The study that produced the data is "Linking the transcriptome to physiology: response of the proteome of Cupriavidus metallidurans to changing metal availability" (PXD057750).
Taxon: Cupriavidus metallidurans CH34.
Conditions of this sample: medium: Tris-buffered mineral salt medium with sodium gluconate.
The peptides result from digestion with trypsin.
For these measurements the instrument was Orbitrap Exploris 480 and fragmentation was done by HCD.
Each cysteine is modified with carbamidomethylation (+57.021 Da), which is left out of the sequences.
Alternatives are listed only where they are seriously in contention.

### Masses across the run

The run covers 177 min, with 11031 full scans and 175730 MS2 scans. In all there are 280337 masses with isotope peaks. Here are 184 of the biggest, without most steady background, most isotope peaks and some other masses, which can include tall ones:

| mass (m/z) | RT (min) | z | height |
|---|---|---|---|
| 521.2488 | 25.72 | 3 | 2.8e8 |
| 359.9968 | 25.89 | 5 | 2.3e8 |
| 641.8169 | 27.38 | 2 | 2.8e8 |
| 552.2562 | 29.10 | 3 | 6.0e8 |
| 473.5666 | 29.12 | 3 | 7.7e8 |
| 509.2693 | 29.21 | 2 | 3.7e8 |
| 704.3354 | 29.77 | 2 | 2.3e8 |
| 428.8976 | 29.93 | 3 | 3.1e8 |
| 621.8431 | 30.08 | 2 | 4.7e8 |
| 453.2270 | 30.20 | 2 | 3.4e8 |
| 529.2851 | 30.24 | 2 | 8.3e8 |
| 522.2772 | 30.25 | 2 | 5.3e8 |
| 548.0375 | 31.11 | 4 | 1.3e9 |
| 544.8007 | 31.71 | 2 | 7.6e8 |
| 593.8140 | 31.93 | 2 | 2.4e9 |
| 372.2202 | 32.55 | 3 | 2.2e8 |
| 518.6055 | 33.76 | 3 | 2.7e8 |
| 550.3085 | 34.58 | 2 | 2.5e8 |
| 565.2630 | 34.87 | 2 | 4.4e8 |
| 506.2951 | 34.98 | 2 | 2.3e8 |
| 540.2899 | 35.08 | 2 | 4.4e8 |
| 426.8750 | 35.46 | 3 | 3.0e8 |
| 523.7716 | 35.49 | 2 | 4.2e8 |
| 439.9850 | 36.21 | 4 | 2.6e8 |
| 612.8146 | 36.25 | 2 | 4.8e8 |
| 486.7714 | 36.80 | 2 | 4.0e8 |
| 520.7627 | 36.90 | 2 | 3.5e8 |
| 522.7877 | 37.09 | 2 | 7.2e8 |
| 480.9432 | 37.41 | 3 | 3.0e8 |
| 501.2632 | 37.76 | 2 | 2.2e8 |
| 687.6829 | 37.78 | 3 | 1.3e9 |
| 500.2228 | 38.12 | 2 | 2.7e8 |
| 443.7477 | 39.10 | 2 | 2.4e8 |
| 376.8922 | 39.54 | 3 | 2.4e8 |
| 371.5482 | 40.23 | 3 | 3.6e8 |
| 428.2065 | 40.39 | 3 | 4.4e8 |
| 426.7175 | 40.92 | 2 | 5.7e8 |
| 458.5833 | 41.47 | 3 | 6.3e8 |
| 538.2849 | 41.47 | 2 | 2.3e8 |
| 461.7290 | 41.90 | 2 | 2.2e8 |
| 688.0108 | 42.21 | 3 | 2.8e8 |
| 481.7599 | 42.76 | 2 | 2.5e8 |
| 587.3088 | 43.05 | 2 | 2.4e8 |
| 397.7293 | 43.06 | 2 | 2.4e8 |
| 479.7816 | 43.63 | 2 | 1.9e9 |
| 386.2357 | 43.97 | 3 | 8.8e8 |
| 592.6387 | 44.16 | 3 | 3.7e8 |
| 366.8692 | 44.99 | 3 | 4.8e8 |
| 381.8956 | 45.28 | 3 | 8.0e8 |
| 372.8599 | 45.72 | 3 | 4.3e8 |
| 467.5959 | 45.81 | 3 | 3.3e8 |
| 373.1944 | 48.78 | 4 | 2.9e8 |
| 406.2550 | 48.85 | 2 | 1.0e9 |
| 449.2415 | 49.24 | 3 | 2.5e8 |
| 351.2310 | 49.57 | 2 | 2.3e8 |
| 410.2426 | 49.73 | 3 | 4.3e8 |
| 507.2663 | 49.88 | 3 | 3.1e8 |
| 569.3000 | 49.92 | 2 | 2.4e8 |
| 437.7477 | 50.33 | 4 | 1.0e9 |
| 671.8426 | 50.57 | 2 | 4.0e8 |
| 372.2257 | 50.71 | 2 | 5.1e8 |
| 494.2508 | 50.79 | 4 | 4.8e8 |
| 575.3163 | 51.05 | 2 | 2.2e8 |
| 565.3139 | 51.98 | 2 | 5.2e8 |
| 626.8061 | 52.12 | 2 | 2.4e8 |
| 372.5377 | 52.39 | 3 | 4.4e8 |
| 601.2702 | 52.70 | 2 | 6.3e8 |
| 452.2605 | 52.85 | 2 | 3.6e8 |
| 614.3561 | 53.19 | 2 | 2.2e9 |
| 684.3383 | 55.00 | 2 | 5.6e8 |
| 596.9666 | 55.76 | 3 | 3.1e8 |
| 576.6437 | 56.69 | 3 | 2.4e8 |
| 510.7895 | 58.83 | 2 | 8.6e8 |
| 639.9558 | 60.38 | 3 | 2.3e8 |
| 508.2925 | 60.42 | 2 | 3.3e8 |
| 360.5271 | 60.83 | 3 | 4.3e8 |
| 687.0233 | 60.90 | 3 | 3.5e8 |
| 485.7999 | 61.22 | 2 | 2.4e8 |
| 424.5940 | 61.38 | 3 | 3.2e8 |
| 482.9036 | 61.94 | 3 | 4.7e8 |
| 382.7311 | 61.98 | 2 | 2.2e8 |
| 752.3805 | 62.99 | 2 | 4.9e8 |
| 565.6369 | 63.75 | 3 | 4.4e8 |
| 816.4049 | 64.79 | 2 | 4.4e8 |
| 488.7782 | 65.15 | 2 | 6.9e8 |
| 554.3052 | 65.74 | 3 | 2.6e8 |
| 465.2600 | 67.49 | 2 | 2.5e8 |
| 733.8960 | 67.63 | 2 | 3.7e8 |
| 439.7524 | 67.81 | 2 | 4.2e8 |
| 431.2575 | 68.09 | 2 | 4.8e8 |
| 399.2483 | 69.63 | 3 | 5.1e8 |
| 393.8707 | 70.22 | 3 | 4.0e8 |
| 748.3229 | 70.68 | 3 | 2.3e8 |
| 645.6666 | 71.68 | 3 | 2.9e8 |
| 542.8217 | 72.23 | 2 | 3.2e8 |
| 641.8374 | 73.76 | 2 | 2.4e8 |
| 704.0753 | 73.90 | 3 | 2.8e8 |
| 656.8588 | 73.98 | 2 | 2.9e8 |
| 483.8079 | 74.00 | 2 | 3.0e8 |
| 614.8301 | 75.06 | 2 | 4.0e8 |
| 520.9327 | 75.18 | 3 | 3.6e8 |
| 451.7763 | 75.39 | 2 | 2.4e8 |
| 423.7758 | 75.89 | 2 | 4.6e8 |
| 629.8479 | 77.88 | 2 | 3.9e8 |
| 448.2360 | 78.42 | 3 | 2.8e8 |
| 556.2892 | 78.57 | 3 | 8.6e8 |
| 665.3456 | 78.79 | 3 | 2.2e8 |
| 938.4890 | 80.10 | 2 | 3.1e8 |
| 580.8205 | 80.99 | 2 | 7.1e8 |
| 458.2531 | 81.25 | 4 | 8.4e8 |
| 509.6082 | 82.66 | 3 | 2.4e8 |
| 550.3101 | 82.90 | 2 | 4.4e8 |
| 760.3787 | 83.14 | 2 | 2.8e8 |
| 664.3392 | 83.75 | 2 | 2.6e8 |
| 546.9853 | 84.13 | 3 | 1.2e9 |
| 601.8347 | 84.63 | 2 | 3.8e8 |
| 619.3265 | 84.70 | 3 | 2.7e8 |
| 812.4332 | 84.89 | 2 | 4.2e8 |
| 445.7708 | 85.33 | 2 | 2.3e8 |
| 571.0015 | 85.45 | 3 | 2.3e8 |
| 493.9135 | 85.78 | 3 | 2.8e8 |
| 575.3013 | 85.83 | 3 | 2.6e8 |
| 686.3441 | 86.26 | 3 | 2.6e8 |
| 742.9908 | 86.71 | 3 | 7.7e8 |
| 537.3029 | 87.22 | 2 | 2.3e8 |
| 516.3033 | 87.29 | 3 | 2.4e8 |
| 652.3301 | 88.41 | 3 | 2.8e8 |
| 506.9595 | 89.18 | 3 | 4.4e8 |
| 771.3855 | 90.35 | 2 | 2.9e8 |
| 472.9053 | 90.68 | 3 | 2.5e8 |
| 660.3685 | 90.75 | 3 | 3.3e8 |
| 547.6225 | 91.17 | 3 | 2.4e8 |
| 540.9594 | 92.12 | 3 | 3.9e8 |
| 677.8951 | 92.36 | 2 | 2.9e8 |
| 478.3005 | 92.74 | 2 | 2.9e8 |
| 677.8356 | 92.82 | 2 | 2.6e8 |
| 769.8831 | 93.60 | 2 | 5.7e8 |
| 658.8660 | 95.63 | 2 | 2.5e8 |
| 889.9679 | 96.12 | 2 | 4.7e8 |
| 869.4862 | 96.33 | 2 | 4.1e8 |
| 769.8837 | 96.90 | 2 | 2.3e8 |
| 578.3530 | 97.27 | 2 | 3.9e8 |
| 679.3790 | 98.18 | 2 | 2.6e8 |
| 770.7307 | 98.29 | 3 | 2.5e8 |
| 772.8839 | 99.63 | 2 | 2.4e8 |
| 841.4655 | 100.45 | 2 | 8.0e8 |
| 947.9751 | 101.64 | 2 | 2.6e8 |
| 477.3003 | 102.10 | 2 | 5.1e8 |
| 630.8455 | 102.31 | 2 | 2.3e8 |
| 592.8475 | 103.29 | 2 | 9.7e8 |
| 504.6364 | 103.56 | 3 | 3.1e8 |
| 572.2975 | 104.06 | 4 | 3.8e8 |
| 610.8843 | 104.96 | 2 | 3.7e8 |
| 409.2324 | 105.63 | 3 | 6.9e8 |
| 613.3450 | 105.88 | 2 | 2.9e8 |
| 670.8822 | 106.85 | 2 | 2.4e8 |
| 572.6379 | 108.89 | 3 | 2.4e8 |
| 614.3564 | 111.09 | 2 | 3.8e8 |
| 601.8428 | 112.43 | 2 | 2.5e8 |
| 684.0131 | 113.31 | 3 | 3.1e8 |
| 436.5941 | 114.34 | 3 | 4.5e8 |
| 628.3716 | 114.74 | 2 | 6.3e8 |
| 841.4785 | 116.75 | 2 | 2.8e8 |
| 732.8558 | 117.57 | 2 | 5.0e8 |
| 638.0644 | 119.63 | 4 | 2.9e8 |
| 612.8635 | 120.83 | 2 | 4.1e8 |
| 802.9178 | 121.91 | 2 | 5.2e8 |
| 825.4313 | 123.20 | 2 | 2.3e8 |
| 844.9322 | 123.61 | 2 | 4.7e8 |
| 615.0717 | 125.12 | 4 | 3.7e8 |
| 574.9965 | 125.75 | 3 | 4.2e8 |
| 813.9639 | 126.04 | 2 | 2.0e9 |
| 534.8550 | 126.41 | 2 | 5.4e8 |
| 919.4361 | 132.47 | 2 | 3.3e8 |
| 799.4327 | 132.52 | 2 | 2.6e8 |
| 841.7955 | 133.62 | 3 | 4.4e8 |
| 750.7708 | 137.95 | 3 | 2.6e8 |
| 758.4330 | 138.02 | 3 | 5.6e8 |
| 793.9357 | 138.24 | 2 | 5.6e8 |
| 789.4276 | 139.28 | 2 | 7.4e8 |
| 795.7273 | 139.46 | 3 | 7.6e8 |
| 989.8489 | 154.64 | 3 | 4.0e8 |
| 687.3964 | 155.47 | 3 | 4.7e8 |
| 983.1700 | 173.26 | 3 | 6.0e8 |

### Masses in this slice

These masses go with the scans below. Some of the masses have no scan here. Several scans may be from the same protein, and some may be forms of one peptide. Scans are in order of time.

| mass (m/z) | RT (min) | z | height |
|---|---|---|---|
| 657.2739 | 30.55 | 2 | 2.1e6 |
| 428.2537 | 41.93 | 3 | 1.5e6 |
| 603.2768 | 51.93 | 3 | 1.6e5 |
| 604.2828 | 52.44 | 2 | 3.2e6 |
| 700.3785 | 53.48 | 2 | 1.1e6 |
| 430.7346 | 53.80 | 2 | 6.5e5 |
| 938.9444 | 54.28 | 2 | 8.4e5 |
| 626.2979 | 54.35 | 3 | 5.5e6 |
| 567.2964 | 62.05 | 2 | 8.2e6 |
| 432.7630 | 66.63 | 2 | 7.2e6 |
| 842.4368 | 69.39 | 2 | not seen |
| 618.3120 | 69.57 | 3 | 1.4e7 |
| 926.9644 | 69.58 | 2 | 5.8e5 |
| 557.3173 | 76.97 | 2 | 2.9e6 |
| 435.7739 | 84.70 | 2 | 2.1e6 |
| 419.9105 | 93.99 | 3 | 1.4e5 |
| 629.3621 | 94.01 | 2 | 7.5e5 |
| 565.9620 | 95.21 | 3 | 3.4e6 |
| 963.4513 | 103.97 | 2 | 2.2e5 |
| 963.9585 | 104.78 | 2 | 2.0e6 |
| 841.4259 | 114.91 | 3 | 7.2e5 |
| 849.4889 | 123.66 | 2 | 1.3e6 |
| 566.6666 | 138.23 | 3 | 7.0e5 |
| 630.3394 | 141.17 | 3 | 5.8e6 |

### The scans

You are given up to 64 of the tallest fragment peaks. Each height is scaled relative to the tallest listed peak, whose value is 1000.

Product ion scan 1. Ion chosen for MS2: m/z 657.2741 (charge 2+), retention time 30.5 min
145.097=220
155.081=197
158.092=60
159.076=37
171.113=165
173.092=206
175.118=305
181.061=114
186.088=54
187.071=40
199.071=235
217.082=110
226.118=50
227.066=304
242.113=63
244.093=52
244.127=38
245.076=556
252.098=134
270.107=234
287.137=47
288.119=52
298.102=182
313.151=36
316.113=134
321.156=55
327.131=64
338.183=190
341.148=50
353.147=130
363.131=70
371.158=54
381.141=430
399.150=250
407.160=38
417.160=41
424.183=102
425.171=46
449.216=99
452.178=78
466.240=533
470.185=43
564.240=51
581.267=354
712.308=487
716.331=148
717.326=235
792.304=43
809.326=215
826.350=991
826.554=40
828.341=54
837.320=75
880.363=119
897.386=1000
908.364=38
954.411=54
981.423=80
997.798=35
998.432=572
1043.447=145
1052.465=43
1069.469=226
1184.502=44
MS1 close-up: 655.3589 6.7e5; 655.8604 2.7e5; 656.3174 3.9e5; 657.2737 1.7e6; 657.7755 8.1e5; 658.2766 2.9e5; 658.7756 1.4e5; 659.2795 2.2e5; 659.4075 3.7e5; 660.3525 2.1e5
Assignments: y1 175.118; y2 338.183; y3 466.240; y4 581.267; y5 712.308; y6 826.350; y7 897.386; y8 998.432; y9 1069.469; y10 1184.502; b2 245.076; b3 316.113; b4 417.160; y1-NH3 158.092; y2-NH3 321.156; y3-NH3 449.216; y4-NH3 564.240; y6-NH3 809.326; y7-NH3 880.363; b2-H2O 227.066; b3-H2O 298.102; b4-H2O 399.150; b5-H2O 470.185; a2 217.082; a3 288.119; int(AT-CO) 145.097; int(AT-H2O) 155.081; int(DA-CO) 159.076; int(AT) 173.092; int(AN) 186.088; int(DA) 187.071; int(ATA-H2O) 226.118; int(DQ) 244.093; int(ATA) 244.127; int(TAN) 287.137
Ranking:
  EDATANMDQYR [99%]

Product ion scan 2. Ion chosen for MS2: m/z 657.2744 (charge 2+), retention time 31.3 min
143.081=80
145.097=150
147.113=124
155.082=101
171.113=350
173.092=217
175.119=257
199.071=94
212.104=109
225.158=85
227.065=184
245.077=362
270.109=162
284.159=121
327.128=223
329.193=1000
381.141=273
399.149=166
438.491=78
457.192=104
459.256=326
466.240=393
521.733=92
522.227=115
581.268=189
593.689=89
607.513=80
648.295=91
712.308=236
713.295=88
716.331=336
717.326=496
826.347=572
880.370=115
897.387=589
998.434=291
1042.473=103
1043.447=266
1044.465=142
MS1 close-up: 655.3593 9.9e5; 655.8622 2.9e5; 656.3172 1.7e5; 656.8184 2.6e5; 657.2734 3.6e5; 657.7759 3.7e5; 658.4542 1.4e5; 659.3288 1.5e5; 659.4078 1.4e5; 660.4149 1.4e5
Same precursor as scan 1. Shared peaks include that scan's b2, y1, y3, y4, y5, y6, y7 and y8.
Assignments: y1 175.119; y3 466.240; y4 581.268; y5 712.308; y6 826.347; y7 897.387; y8 998.434; b2 245.077; b2-H2O 227.065; b4-H2O 399.149
Ranking:
  EDATANMDQYR [99%]

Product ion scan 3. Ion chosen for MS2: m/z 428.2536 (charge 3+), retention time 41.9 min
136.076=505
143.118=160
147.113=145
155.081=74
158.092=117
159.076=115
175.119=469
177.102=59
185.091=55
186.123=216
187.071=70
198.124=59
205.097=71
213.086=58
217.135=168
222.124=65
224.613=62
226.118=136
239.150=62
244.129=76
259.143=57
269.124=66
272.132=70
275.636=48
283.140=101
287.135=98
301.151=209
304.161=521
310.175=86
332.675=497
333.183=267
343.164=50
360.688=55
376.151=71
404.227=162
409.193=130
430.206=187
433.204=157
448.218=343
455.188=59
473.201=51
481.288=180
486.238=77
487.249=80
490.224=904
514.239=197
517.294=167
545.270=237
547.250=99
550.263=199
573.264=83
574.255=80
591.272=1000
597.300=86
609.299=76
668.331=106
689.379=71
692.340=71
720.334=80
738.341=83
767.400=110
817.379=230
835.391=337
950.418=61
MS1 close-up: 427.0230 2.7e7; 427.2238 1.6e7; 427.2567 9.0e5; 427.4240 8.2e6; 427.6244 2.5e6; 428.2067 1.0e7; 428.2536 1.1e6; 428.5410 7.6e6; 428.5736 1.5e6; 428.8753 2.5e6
Assignments: y1 147.113; y7 689.379; b4 481.288; b2-NH3 239.150
Ranking:
  VRPQISEGGLVK [45%]
Likely interfering peptide: FGKDPFTGEER, 3+, precursor 428.21. Ions: y1 175.119; b2 205.097; y2 304.161; y3 433.204; b4 448.218; y4 490.224; b5 545.270; y5 591.272; b6 692.340; y6 738.341; y7 835.391; y8 950.418

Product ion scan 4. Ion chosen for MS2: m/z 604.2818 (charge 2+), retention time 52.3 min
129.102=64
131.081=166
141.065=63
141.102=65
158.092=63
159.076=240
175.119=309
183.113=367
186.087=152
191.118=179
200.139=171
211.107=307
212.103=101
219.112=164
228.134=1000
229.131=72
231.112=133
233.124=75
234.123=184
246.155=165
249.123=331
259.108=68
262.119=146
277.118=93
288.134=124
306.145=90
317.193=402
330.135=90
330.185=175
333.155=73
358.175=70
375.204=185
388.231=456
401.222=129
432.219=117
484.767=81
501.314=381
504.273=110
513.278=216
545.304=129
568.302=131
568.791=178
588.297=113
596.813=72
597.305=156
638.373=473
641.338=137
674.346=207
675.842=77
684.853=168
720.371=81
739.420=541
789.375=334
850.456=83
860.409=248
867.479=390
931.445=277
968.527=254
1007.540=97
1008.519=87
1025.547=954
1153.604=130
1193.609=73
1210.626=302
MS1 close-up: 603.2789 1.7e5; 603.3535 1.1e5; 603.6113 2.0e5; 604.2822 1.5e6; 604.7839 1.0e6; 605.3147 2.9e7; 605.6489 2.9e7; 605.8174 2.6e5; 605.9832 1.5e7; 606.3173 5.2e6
Assignments: y1 175.119; y2 246.155; y3 317.193; y4 432.219; y5 545.304; y6 674.346; y7 789.375; y8 860.409; y9 931.445; b2 277.118; y1-NH3 158.092; y2-NH3 229.131; b2-H2O 259.108; a2 249.123
Ranking:
  EFAADEIDAAR [99%]

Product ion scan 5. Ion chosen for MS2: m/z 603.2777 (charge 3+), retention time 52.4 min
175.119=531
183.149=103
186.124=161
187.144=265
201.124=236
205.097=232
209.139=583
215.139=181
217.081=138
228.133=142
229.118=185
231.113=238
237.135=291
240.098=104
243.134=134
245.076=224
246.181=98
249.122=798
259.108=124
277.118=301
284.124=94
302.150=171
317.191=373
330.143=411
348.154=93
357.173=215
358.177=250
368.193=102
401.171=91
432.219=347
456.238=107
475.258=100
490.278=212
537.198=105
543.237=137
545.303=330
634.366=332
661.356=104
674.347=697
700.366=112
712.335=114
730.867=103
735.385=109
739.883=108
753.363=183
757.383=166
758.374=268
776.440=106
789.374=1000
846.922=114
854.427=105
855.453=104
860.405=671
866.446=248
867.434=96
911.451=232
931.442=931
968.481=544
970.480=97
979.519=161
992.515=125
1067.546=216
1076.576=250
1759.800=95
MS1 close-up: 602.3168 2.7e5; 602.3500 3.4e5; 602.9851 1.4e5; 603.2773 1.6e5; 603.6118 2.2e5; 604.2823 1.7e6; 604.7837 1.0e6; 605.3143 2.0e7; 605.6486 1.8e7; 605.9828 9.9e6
Against scan 4, the neutral mass is about 600.26 Da heavier. Recurring here: scan 4's y1, y3, y4, y5, y6, y7, y8 and y9.
Assignments: y1 175.119; y3 317.191; y4 432.219; y5 545.303; y6 674.347; y7 789.374; y8 860.405; y9 931.442; int(EFA-H2O) 330.143; int(EFA) 348.154
Ranking:
  DPEMKEFAADEIDAAR [98%]

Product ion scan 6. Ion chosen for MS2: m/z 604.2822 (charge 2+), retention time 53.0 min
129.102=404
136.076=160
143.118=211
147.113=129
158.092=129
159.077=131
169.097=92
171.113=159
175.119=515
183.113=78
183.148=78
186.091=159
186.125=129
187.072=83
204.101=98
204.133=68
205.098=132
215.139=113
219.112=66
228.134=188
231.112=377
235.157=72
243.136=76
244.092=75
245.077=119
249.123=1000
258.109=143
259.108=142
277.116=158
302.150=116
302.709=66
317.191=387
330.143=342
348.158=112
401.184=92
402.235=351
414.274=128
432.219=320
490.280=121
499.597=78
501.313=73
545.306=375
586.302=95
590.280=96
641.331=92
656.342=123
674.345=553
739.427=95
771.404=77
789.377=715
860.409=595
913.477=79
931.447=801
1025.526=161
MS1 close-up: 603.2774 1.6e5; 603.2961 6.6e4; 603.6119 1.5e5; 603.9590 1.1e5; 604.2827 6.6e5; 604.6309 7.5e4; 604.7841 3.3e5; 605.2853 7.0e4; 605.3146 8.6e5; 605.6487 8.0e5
Same precursor as scan 4. The peaks in common include scan 4's y1, y3, y4, y5, y6, y7, y8 and y9.
Assignments: y1 175.119; y3 317.191; y4 432.219; y5 545.306; y6 674.345; y7 789.377; y8 860.409; y9 931.447; b2 277.116; b3 348.158; y1-NH3 158.092; y6-H2O 656.342; b2-H2O 259.108; b3-H2O 330.143; b4-H2O 401.184; a2 249.123; int(AD-CO) 159.077; int(AD) 187.072; int(FA) 219.112; int(DE) 245.077; int(AAD) 258.109
Ranking:
  EFAADEIDAAR [99%]

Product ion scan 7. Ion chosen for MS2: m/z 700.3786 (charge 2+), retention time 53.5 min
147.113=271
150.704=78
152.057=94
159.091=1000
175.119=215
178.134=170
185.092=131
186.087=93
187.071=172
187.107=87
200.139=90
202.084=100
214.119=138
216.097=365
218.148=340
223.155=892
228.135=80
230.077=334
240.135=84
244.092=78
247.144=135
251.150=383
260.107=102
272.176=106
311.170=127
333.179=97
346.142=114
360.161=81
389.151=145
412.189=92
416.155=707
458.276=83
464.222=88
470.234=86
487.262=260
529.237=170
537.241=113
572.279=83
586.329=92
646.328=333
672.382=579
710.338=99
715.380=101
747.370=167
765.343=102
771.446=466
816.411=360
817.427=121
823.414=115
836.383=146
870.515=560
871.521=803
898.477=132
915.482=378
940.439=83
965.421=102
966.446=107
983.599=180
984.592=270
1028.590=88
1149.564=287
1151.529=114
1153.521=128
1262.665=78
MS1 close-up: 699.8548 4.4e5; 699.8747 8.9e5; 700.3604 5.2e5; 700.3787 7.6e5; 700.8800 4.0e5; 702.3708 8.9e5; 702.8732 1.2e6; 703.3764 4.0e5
Assignments: y1 175.119; y4 458.276; y5 586.329; y6 715.380; y7 816.411; y8 915.482; y9 1028.590; y8-NH3 898.477; b3-H2O 240.135
Ranking:
  GTVNLVTEQPVSR [90%]

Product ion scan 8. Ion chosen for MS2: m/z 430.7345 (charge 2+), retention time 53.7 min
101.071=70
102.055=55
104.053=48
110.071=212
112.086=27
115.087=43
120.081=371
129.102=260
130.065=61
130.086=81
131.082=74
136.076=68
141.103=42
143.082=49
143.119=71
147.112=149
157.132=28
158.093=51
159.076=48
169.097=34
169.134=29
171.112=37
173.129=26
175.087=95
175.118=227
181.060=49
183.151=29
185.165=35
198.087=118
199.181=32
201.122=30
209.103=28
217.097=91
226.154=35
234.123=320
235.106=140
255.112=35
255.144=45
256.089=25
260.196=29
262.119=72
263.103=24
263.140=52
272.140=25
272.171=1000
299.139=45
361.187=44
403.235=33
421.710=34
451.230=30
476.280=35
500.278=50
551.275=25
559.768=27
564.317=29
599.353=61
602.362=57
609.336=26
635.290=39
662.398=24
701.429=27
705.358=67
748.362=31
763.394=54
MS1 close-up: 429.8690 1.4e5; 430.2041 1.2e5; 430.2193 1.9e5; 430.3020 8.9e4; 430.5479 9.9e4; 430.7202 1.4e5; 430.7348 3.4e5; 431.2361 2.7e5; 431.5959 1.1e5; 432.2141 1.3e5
Assignments: y1 175.118; y2 272.171; y4 500.278; y5 599.353; b2 262.119; b3 361.187; y1-NH3 158.093; y2-NH3 255.144; a2 234.123; immonium R-NH3 112.086; immonium F 120.081
Ranking:
  NFVIDPR [80%]

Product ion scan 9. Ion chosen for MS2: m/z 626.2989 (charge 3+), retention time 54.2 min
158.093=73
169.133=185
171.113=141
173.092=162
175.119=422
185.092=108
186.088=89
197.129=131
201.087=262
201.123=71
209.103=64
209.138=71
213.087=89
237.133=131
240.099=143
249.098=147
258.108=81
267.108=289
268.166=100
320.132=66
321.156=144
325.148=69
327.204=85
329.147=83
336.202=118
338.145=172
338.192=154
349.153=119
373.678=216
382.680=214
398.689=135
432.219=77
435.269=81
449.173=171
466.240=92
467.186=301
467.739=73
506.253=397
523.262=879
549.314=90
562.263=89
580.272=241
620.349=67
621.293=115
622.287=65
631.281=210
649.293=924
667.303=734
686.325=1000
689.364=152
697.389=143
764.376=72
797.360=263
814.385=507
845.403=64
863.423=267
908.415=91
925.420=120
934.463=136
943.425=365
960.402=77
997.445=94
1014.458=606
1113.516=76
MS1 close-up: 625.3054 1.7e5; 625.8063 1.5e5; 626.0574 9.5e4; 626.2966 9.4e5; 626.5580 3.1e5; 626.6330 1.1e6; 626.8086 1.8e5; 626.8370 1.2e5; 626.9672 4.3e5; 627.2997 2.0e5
Assignments: y1 175.119; y3 466.240; y4 523.262; y5 686.325; y6 814.385; y7 943.425; y8 1014.458; b2 267.108; b3 338.145; b4 467.186; b5 580.272; b6 667.303; b7 2+ 382.680; b8 863.423; b8 2+ 432.219; b9 934.463; b9 2+ 467.739; y1-NH3 158.093; y2-NH3 321.156; y6-NH3 797.360; y7-H2O 925.420; y8-NH3 997.445; b2-H2O 249.098; b3-H2O 320.132; b4-H2O 449.173; b5-H2O 562.263; b6-H2O 649.293; b6-H2O 2+ 325.148; b7-H2O 2+ 373.678; int(PV-CO) 169.133; int(VA) 171.113; int(AE-CO) 173.092; int(SP) 185.092; int(GQ) 186.088; int(PV) 197.129; int(AE) 201.087; int(LS) 201.123; int(HA) 209.103; int(EQ-H2O) 240.099; int(EQ) 258.108; int(PVA) 268.166; int(AEQ) 329.147; int(QYG) 349.153
Ranking:
  EHAELSPVAEQYGQYR [99%]

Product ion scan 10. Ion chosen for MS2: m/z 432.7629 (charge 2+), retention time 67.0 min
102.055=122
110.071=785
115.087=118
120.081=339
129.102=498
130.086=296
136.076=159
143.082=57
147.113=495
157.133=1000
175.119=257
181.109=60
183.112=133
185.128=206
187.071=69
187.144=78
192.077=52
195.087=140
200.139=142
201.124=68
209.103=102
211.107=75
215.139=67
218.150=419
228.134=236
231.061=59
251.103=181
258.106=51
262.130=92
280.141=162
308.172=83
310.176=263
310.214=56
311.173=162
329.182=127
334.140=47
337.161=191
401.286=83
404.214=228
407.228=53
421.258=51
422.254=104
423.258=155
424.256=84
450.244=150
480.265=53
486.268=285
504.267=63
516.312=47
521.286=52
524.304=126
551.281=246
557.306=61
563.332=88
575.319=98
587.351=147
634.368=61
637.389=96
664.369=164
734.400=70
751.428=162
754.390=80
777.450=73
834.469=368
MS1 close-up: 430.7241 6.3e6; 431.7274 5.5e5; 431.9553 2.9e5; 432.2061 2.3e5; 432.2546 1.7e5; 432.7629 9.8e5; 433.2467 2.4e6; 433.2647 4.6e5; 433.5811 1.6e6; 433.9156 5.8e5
Assignments: y1 147.113; y2 310.176; y3 423.258; y4 524.304; y5 637.389; y6 751.428; b2 228.134; y1-H2O 129.102; y1-NH3 130.086; y6-NH3 734.400; b2-NH3 211.107; a2 200.139; prec-NH3 2+ 424.256; int(NLT) 329.182; immonium Y 136.076
Ranking:
  INLTLYK [99%]
Likely interfering peptide: ALAAHGILFGEAK, 3+, precursor 433.25. Ions: b2 185.128; y2 218.150; y4 404.214; y5 551.281; b7 634.368; y7 777.450; y8 834.469

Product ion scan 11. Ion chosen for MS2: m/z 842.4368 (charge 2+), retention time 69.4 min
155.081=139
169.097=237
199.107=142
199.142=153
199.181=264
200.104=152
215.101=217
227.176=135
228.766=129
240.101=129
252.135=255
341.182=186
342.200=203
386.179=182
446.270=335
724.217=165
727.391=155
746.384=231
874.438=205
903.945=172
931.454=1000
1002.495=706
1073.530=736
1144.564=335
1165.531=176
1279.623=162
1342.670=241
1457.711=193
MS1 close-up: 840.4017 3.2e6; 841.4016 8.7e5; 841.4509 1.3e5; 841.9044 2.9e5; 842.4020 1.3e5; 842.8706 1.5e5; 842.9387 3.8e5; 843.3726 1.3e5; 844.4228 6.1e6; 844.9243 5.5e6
Assignments: y4 446.270; y8 746.384; y10 874.438; y11 931.454; y12 1002.495; y13 1073.530; y14 1144.564; y16 1342.670; y17 1457.711; b2 227.176; b3 342.200; a2 199.181; int(PT) 199.107; int(AAG) 200.104; int(PTAA) 341.182
Ranking:
  LLDPTAAAGGAGAGDASLR [99%]

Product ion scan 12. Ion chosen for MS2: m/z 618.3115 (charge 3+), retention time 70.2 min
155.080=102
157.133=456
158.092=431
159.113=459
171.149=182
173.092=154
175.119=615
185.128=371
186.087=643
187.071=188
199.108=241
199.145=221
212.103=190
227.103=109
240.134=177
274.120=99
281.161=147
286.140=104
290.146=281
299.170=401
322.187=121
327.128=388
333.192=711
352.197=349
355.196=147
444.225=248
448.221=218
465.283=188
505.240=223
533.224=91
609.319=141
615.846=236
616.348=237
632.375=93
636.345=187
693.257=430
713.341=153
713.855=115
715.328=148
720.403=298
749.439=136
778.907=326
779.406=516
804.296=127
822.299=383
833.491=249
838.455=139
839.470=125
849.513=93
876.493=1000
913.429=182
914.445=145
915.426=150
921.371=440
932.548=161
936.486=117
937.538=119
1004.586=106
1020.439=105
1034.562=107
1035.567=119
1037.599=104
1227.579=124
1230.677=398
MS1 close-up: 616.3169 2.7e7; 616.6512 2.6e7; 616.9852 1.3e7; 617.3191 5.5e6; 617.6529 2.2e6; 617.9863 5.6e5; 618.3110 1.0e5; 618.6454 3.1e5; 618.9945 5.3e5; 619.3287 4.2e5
Assignments: y1 175.119; y2 290.146; y4 533.224; y5 693.257; y6 822.299; y7 921.371; y8 1020.439; b3 352.197; b4 465.283; b7 720.403; b8 833.491; b9 932.548; y1-NH3 158.092; y6-H2O 804.296
Ranking:
  LTHLPTGIVVECQDDR [99%]
Likely interfering peptide: NAIPNDPEKPFVTSGIR, 3+, precursor 619.00. Ions: b2 186.087; b3 299.170; y6 632.375; y8 876.493; y9 1004.586; y11 1230.677

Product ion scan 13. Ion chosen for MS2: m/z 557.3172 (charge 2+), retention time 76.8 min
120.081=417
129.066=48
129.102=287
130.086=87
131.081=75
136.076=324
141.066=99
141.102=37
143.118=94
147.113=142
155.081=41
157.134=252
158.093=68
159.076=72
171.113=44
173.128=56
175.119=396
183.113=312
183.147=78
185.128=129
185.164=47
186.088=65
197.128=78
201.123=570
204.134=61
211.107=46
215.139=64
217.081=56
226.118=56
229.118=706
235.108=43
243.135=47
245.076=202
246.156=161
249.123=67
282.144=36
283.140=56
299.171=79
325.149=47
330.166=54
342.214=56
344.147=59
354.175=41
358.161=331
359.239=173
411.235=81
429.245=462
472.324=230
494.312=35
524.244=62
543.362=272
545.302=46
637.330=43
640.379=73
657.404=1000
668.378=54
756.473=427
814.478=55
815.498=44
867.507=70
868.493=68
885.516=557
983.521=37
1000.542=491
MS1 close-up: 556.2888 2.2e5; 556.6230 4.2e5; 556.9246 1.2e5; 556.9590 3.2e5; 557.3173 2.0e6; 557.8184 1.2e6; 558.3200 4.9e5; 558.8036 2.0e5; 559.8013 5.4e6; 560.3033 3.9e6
Assignments: y1 175.119; y2 246.156; y3 359.239; y4 472.324; y5 543.362; y6 657.404; y7 756.473; y8 885.516; y9 1000.542; b2 229.118; b3 358.161; y1-NH3 158.093; y3-NH3 342.214; y6-NH3 640.379; y8-H2O 867.507; y9-NH3 983.521; b2-H2O 211.107; a2 201.123; a3 330.166; int(AL-CO) 157.134; int(AL) 185.128; int(NA) 186.088; int(DE-CO) 217.081; int(DE) 245.076; int(NAL) 299.171; int(DEV) 344.147
Ranking:
  LDEVNALLAR [99%]

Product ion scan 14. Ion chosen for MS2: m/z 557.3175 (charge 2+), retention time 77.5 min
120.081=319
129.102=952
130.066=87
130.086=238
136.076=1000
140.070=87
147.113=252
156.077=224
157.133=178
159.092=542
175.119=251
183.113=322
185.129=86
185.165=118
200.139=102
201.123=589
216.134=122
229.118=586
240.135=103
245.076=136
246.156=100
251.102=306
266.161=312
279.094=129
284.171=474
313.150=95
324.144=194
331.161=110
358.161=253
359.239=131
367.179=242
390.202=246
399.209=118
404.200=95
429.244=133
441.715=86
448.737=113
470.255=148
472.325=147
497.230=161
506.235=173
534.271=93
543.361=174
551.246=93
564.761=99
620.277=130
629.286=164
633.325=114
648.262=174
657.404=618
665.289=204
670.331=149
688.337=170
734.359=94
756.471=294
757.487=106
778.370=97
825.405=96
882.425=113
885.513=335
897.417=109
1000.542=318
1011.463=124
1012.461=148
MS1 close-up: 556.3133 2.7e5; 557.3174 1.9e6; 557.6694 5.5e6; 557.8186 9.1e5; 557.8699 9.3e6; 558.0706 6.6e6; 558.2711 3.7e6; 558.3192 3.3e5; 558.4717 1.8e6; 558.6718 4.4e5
The same precursor as scan 13. The peaks in common include scan 13's y2, y3, y4, y5, y6, y7, y8 and y9.
Assignments: y1 175.119; y2 246.156; y3 359.239; y4 472.325; y5 543.361; y6 657.404; y7 756.471; y8 885.513; y9 1000.542; b2 229.118; b3 358.161; a2 201.123
Ranking:
  LDEVNALLAR [99%]
Likely interfering peptide: SKDYGNIVETFRPGHADYTYWHK, 5+, precursor 557.67. Ions: y1 147.113; b2 216.134; y2 284.171; b3 331.161; b5 551.246; b6 665.289; y5 734.359; b7 778.370

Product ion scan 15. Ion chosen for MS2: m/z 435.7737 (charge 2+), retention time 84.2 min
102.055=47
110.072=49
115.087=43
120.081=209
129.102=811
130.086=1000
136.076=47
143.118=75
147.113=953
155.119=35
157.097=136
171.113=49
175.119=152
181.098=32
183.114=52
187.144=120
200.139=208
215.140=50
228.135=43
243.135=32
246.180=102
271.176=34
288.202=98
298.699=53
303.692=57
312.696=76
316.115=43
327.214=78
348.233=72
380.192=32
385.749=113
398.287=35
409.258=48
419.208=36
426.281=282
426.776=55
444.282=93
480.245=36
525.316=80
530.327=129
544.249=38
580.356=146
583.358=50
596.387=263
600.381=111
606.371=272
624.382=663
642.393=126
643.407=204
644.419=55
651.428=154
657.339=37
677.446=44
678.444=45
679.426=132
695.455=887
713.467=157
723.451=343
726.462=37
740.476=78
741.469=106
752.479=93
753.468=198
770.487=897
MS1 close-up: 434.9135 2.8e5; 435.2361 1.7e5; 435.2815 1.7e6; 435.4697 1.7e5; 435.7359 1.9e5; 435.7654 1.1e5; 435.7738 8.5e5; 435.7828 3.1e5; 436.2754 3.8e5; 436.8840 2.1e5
Assignments: y1 175.119; y2 288.202; y4 530.327; y5 643.407; b2 228.135; y2-NH3 271.176; a2 200.139; prec-H2O 2+ 426.776; immonium E 102.055
Ranking:
  NLLLEIR [90%]

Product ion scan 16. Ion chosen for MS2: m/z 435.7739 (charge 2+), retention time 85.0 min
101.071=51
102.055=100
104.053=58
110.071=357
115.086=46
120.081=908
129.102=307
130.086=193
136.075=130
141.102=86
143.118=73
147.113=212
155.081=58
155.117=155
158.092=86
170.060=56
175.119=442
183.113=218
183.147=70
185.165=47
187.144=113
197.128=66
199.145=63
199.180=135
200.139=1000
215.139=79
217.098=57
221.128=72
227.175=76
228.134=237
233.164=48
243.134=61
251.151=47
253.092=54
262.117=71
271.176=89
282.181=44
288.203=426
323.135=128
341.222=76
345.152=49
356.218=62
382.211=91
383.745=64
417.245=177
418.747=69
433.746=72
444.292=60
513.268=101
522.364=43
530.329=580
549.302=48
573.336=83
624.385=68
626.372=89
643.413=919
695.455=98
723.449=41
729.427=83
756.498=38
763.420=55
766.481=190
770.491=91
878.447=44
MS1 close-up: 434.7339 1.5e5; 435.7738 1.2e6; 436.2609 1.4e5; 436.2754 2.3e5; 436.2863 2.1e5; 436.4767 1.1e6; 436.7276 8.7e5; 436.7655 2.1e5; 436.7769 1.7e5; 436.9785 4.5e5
The same precursor as scan 15. Recurring here: that scan's b2, y1, y2, y4 and y5.
Assignments: y1 175.119; y2 288.203; y3 417.245; y4 530.329; y5 643.413; y6 756.498; b2 228.134; b3 341.222; y1-NH3 158.092; y2-NH3 271.176; a2 200.139; int(LL-CO) 199.180; int(LE-CO) 215.139; int(LL) 227.175; int(LE) 243.134; int(LLE) 356.218; immonium E 102.055
Ranking:
  NLLLEIR [98%]

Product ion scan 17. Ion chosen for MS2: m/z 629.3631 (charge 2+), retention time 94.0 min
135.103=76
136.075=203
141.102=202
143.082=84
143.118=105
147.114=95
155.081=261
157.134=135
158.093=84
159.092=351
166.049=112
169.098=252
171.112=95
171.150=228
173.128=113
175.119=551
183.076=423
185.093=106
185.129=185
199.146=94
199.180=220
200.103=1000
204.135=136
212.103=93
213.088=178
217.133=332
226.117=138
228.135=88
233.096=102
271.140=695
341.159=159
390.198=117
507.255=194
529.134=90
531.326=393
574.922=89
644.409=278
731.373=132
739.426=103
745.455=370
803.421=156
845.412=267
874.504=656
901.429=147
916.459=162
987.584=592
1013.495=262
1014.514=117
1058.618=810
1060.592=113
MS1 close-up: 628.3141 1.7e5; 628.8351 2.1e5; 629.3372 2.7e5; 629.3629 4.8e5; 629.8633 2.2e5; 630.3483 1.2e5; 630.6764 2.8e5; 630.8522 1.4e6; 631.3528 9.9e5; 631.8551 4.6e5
Assignments: y1 175.119; y5 531.326; y6 644.409; y7 745.455; y8 874.504; y9 987.584; y10 1058.618; b2 200.103; b3 271.140; y1-NH3 158.093; b2-NH3 183.076; int(LG-CO) 143.118; int(AL-CO) 157.134; int(LG) 171.112; int(AL) 185.129
Ranking:
  AQALETLGSVLR [99%]

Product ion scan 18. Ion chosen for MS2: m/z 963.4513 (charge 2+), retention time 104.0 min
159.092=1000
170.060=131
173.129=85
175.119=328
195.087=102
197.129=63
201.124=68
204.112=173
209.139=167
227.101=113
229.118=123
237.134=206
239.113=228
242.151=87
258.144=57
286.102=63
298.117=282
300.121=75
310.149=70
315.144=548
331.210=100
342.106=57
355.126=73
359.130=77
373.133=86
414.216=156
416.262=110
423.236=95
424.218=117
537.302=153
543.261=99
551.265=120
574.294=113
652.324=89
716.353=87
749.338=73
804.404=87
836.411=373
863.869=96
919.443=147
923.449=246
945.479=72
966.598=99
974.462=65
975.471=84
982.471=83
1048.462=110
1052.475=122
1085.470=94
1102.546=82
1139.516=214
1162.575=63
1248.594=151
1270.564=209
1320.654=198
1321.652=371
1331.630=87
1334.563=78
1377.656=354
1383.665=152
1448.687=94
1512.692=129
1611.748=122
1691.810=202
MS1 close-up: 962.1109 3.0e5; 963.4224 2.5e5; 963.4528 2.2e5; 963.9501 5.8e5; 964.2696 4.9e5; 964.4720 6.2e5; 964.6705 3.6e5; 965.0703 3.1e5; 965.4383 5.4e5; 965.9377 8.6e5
Assignments: y4 424.218; y5 537.302; y6 652.324; y8 836.411; y9 923.449; y10 1052.475; y11 1139.516; y12 1270.564; y13 1383.665; y14 1512.692; y15 1611.748; b2 315.144; b3 414.216; b4 543.261; b2-NH3 298.117; int(VE-CO) 201.124; int(VE) 229.118; immonium W 159.092
Ranking:
  WQVEIMSESPSDLGGYK [99%]

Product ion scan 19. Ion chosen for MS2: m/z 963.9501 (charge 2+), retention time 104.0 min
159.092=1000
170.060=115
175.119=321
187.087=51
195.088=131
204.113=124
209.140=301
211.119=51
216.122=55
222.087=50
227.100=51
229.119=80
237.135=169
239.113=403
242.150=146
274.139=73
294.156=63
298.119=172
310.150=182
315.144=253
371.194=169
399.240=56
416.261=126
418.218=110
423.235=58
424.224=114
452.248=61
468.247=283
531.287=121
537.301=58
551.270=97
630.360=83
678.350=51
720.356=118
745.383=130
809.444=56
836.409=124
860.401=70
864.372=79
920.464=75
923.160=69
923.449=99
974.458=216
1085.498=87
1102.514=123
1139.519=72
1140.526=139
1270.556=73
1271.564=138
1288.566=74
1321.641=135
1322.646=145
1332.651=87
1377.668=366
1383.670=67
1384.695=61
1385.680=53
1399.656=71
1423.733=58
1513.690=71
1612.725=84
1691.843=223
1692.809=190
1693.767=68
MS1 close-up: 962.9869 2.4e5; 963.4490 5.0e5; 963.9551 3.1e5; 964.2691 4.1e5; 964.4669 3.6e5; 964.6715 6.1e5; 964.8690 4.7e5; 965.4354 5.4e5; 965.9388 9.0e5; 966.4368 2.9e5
Assignments: y4 424.224; y5 537.301; y8 836.409; y9 923.449; y11 1139.519; y12 1270.556; y13 1383.670; b2 315.144; b2-NH3 298.119; immonium W 159.092; y11 iso1 1140.526; y12 iso1 1271.564
Ranking:
  WQVEIMSESPSDLGGYK selected as M+1 [95%]

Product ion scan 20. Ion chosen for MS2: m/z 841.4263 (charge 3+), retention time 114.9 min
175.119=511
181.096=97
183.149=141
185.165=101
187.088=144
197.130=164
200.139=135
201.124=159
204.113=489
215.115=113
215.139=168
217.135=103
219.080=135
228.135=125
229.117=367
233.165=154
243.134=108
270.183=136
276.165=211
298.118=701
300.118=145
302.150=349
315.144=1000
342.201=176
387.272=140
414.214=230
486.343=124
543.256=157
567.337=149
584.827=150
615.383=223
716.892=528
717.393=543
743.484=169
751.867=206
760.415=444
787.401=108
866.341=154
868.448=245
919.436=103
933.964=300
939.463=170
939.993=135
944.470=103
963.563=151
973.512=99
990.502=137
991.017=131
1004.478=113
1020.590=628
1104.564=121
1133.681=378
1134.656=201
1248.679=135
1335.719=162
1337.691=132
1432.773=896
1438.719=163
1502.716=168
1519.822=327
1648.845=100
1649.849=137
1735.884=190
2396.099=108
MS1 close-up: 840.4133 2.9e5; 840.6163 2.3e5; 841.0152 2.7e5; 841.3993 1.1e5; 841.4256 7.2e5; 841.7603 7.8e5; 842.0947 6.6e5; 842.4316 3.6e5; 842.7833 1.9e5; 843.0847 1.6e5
Compared with scan 18, the neutral mass is about 596.37 Da heavier. Shared peaks include that scan's b2, b3 and b4. Moved by the same mass: that scan's y4 to 1020.590 (y9 here), y5 to 1133.681 (y10 here), y6 to 1248.679 (y11 here), y8 to 1432.773 (y13 here), y9 to 1519.822 (y14 here).
Assignments: y1 175.119; y3 387.272; y4 486.343; y5 615.383; y6 743.484; y8 963.563; y9 1020.590; y10 1133.681; y10 2+ 567.337; y11 1248.679; y12 1335.719; y13 1432.773; y13 2+ 716.892; y14 1519.822; y14 2+ 760.415; y15 1648.845; y16 1735.884; y16 2+ 868.448; y17 2+ 933.964; y18 2+ 990.502; y20 2+ 1104.564; b2 315.144; b3 414.214; b4 543.256; b2-NH3 298.118; int(QV-CO) 200.139; int(VE-CO) 201.124; int(EI-CO) 215.139; int(MS) 219.080; int(QV) 228.135; int(VE) 229.117; int(EI) 243.134; int(PSD) 300.118; int(VEI) 342.201; y13 2+ iso1 717.393; y15 iso1 1649.849
Ranking:
  WQVEIMSESPSDLGGYKEVIVR [99%]

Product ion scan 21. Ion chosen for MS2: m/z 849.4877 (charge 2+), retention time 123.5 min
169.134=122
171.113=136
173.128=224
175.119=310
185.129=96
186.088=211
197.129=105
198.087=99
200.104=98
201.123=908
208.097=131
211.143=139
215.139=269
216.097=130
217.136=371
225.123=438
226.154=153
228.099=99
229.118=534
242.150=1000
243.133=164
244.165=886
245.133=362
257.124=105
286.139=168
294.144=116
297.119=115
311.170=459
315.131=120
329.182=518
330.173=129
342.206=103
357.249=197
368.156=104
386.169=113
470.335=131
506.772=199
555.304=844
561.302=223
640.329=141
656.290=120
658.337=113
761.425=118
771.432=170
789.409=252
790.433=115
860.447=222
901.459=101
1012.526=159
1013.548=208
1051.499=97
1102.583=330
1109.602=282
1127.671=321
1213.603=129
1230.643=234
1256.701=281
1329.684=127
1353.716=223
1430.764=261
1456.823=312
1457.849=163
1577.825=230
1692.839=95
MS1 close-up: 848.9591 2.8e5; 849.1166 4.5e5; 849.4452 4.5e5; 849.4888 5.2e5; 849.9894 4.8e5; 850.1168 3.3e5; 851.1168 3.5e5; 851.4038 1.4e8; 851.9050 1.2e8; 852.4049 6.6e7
Assignments: y2 244.165; y3 357.249; y4 470.335; y10 1127.671; y11 1256.701; y13 1456.823; b2 242.150; b3 329.182; y2-H2O 226.154; b2-NH3 225.123; b3-H2O 311.170
Ranking:
  LQSLEN(deam)SLQTLLLPK [80%]
  LQSLENSLQ(deam)TLLLPK [15%]

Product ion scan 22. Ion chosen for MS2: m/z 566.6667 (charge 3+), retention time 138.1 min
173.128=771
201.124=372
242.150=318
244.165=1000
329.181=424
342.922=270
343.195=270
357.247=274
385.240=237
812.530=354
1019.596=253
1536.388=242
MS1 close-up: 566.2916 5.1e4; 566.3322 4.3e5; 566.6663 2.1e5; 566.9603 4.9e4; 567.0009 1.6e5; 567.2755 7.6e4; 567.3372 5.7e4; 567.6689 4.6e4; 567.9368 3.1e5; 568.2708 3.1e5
Assignments: y2 244.165; y3 357.247; y7 812.530; b2 242.150; b3 329.181; int(SL-CO) 173.128; int(SL) 201.124; int(LQT) 343.195
Ranking:
  LQSLENSLQTLLLPK selected as M+1 [90%]

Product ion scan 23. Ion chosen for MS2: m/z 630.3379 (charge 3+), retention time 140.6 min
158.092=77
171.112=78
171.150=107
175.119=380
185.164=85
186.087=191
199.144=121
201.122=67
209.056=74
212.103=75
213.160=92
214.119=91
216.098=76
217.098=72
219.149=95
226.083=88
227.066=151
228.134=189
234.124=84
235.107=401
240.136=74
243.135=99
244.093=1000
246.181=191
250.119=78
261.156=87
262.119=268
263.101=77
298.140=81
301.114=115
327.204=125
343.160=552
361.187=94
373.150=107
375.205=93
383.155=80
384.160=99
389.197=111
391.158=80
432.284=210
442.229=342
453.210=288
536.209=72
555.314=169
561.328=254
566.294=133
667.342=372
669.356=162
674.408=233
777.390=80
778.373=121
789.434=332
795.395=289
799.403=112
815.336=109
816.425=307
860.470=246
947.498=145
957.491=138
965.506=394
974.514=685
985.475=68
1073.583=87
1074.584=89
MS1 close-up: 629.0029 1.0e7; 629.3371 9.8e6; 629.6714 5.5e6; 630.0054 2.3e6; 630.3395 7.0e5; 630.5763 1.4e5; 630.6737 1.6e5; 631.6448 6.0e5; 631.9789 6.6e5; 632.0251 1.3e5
Assignments: y2 246.181; y4 432.284; y5 561.328; y6 674.408; y7 789.434; y8 860.470; y9 974.514; y10 1073.583; b2 244.093; b3 343.160; b4 442.229; b5 555.314; b6 669.356; b7 816.425; y9-NH3 957.491; b2-H2O 226.083; b2-NH3 227.066; b7-NH3 799.403; a2 216.098; int(NA-CO) 158.092; int(VV-CO) 171.150; int(VL-CO) 185.164; int(NA) 186.087; int(VV) 199.144; int(VL) 213.160; int(VN) 214.119; int(QV) 228.134; int(NF-CO) 234.124; int(LE) 243.135; int(NF) 262.119; int(NAD) 301.114; int(QVV) 327.204; int(NFV) 361.187; int(LNF) 375.205; y10 iso1 1074.584
Ranking:
  DQVVLNFVNADLESVVK [99%]

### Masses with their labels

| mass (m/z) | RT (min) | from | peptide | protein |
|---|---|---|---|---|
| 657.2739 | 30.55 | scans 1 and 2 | EDATANMDQYR | prfA |
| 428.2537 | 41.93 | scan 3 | VRPQISEGGLVK (only a guess) | gspD, if the peptide is right |
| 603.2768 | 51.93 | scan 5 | DPEMKEFAADEIDAAR | prfA |
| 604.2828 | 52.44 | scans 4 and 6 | EFAADEIDAAR | prfA |
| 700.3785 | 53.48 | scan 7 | GTVNLVTEQPVSR | gspD |
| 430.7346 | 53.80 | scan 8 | NFVIDPR (uncertain) | gspD, if the peptide is right |
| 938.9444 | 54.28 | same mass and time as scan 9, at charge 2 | EHAELSPVAEQYGQYR | prfA |
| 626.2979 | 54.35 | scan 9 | EHAELSPVAEQYGQYR | prfA |
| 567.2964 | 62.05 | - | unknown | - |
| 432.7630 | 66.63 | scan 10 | INLTLYK | prfA |
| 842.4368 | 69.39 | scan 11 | LLDPTAAAGGAGAGDASLR | gspD |
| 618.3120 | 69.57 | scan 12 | LTHLPTGIVVECQDDR | prfA |
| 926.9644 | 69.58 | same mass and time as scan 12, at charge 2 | LTHLPTGIVVECQDDR | prfA |
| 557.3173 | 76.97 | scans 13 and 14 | LDEVNALLAR | prfA |
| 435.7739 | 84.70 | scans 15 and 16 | NLLLEIR | prfA |
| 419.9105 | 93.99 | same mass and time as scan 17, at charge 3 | AQALETLGSVLR | gspD |
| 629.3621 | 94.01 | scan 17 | AQALETLGSVLR | gspD |
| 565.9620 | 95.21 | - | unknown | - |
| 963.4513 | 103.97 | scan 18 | WQVEIMSESPSDLGGYK | prfA |
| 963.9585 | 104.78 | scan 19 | WQVEIMSESPSDLGGYK selected as M+1 | prfA |
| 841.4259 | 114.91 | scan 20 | WQVEIMSESPSDLGGYKEVIVR | prfA |
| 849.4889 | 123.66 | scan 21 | LQSLEN(deam)SLQTLLLPK (site uncertain) | prfA |
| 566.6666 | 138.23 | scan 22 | LQSLENSLQTLLLPK selected as M+1 | prfA |
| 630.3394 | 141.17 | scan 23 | DQVVLNFVNADLESVVK | gspD |

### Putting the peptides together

- Scans 1, 2, 4, 5, 6, 9, 10, 12, 13, 14, 15, 16, 18, 19, 20, 21 and 22: 11 peptides of Peptide chain release factor 1 (prfA, Q1LIF3). These scans cover residues 16-36, 41-56, 71-86, 89-103, 110-116, 144-165, 246-261 and 322-328 of its 360 residues.
- Scans 7, 11, 17 and 23: 4 peptides of General secretory pathway component, cryptic (gspD, Q1LHW2). These scans cover residues 54-70, 88-112 and 237-255 of its 783 residues. Scans 3 and 8 may belong here too.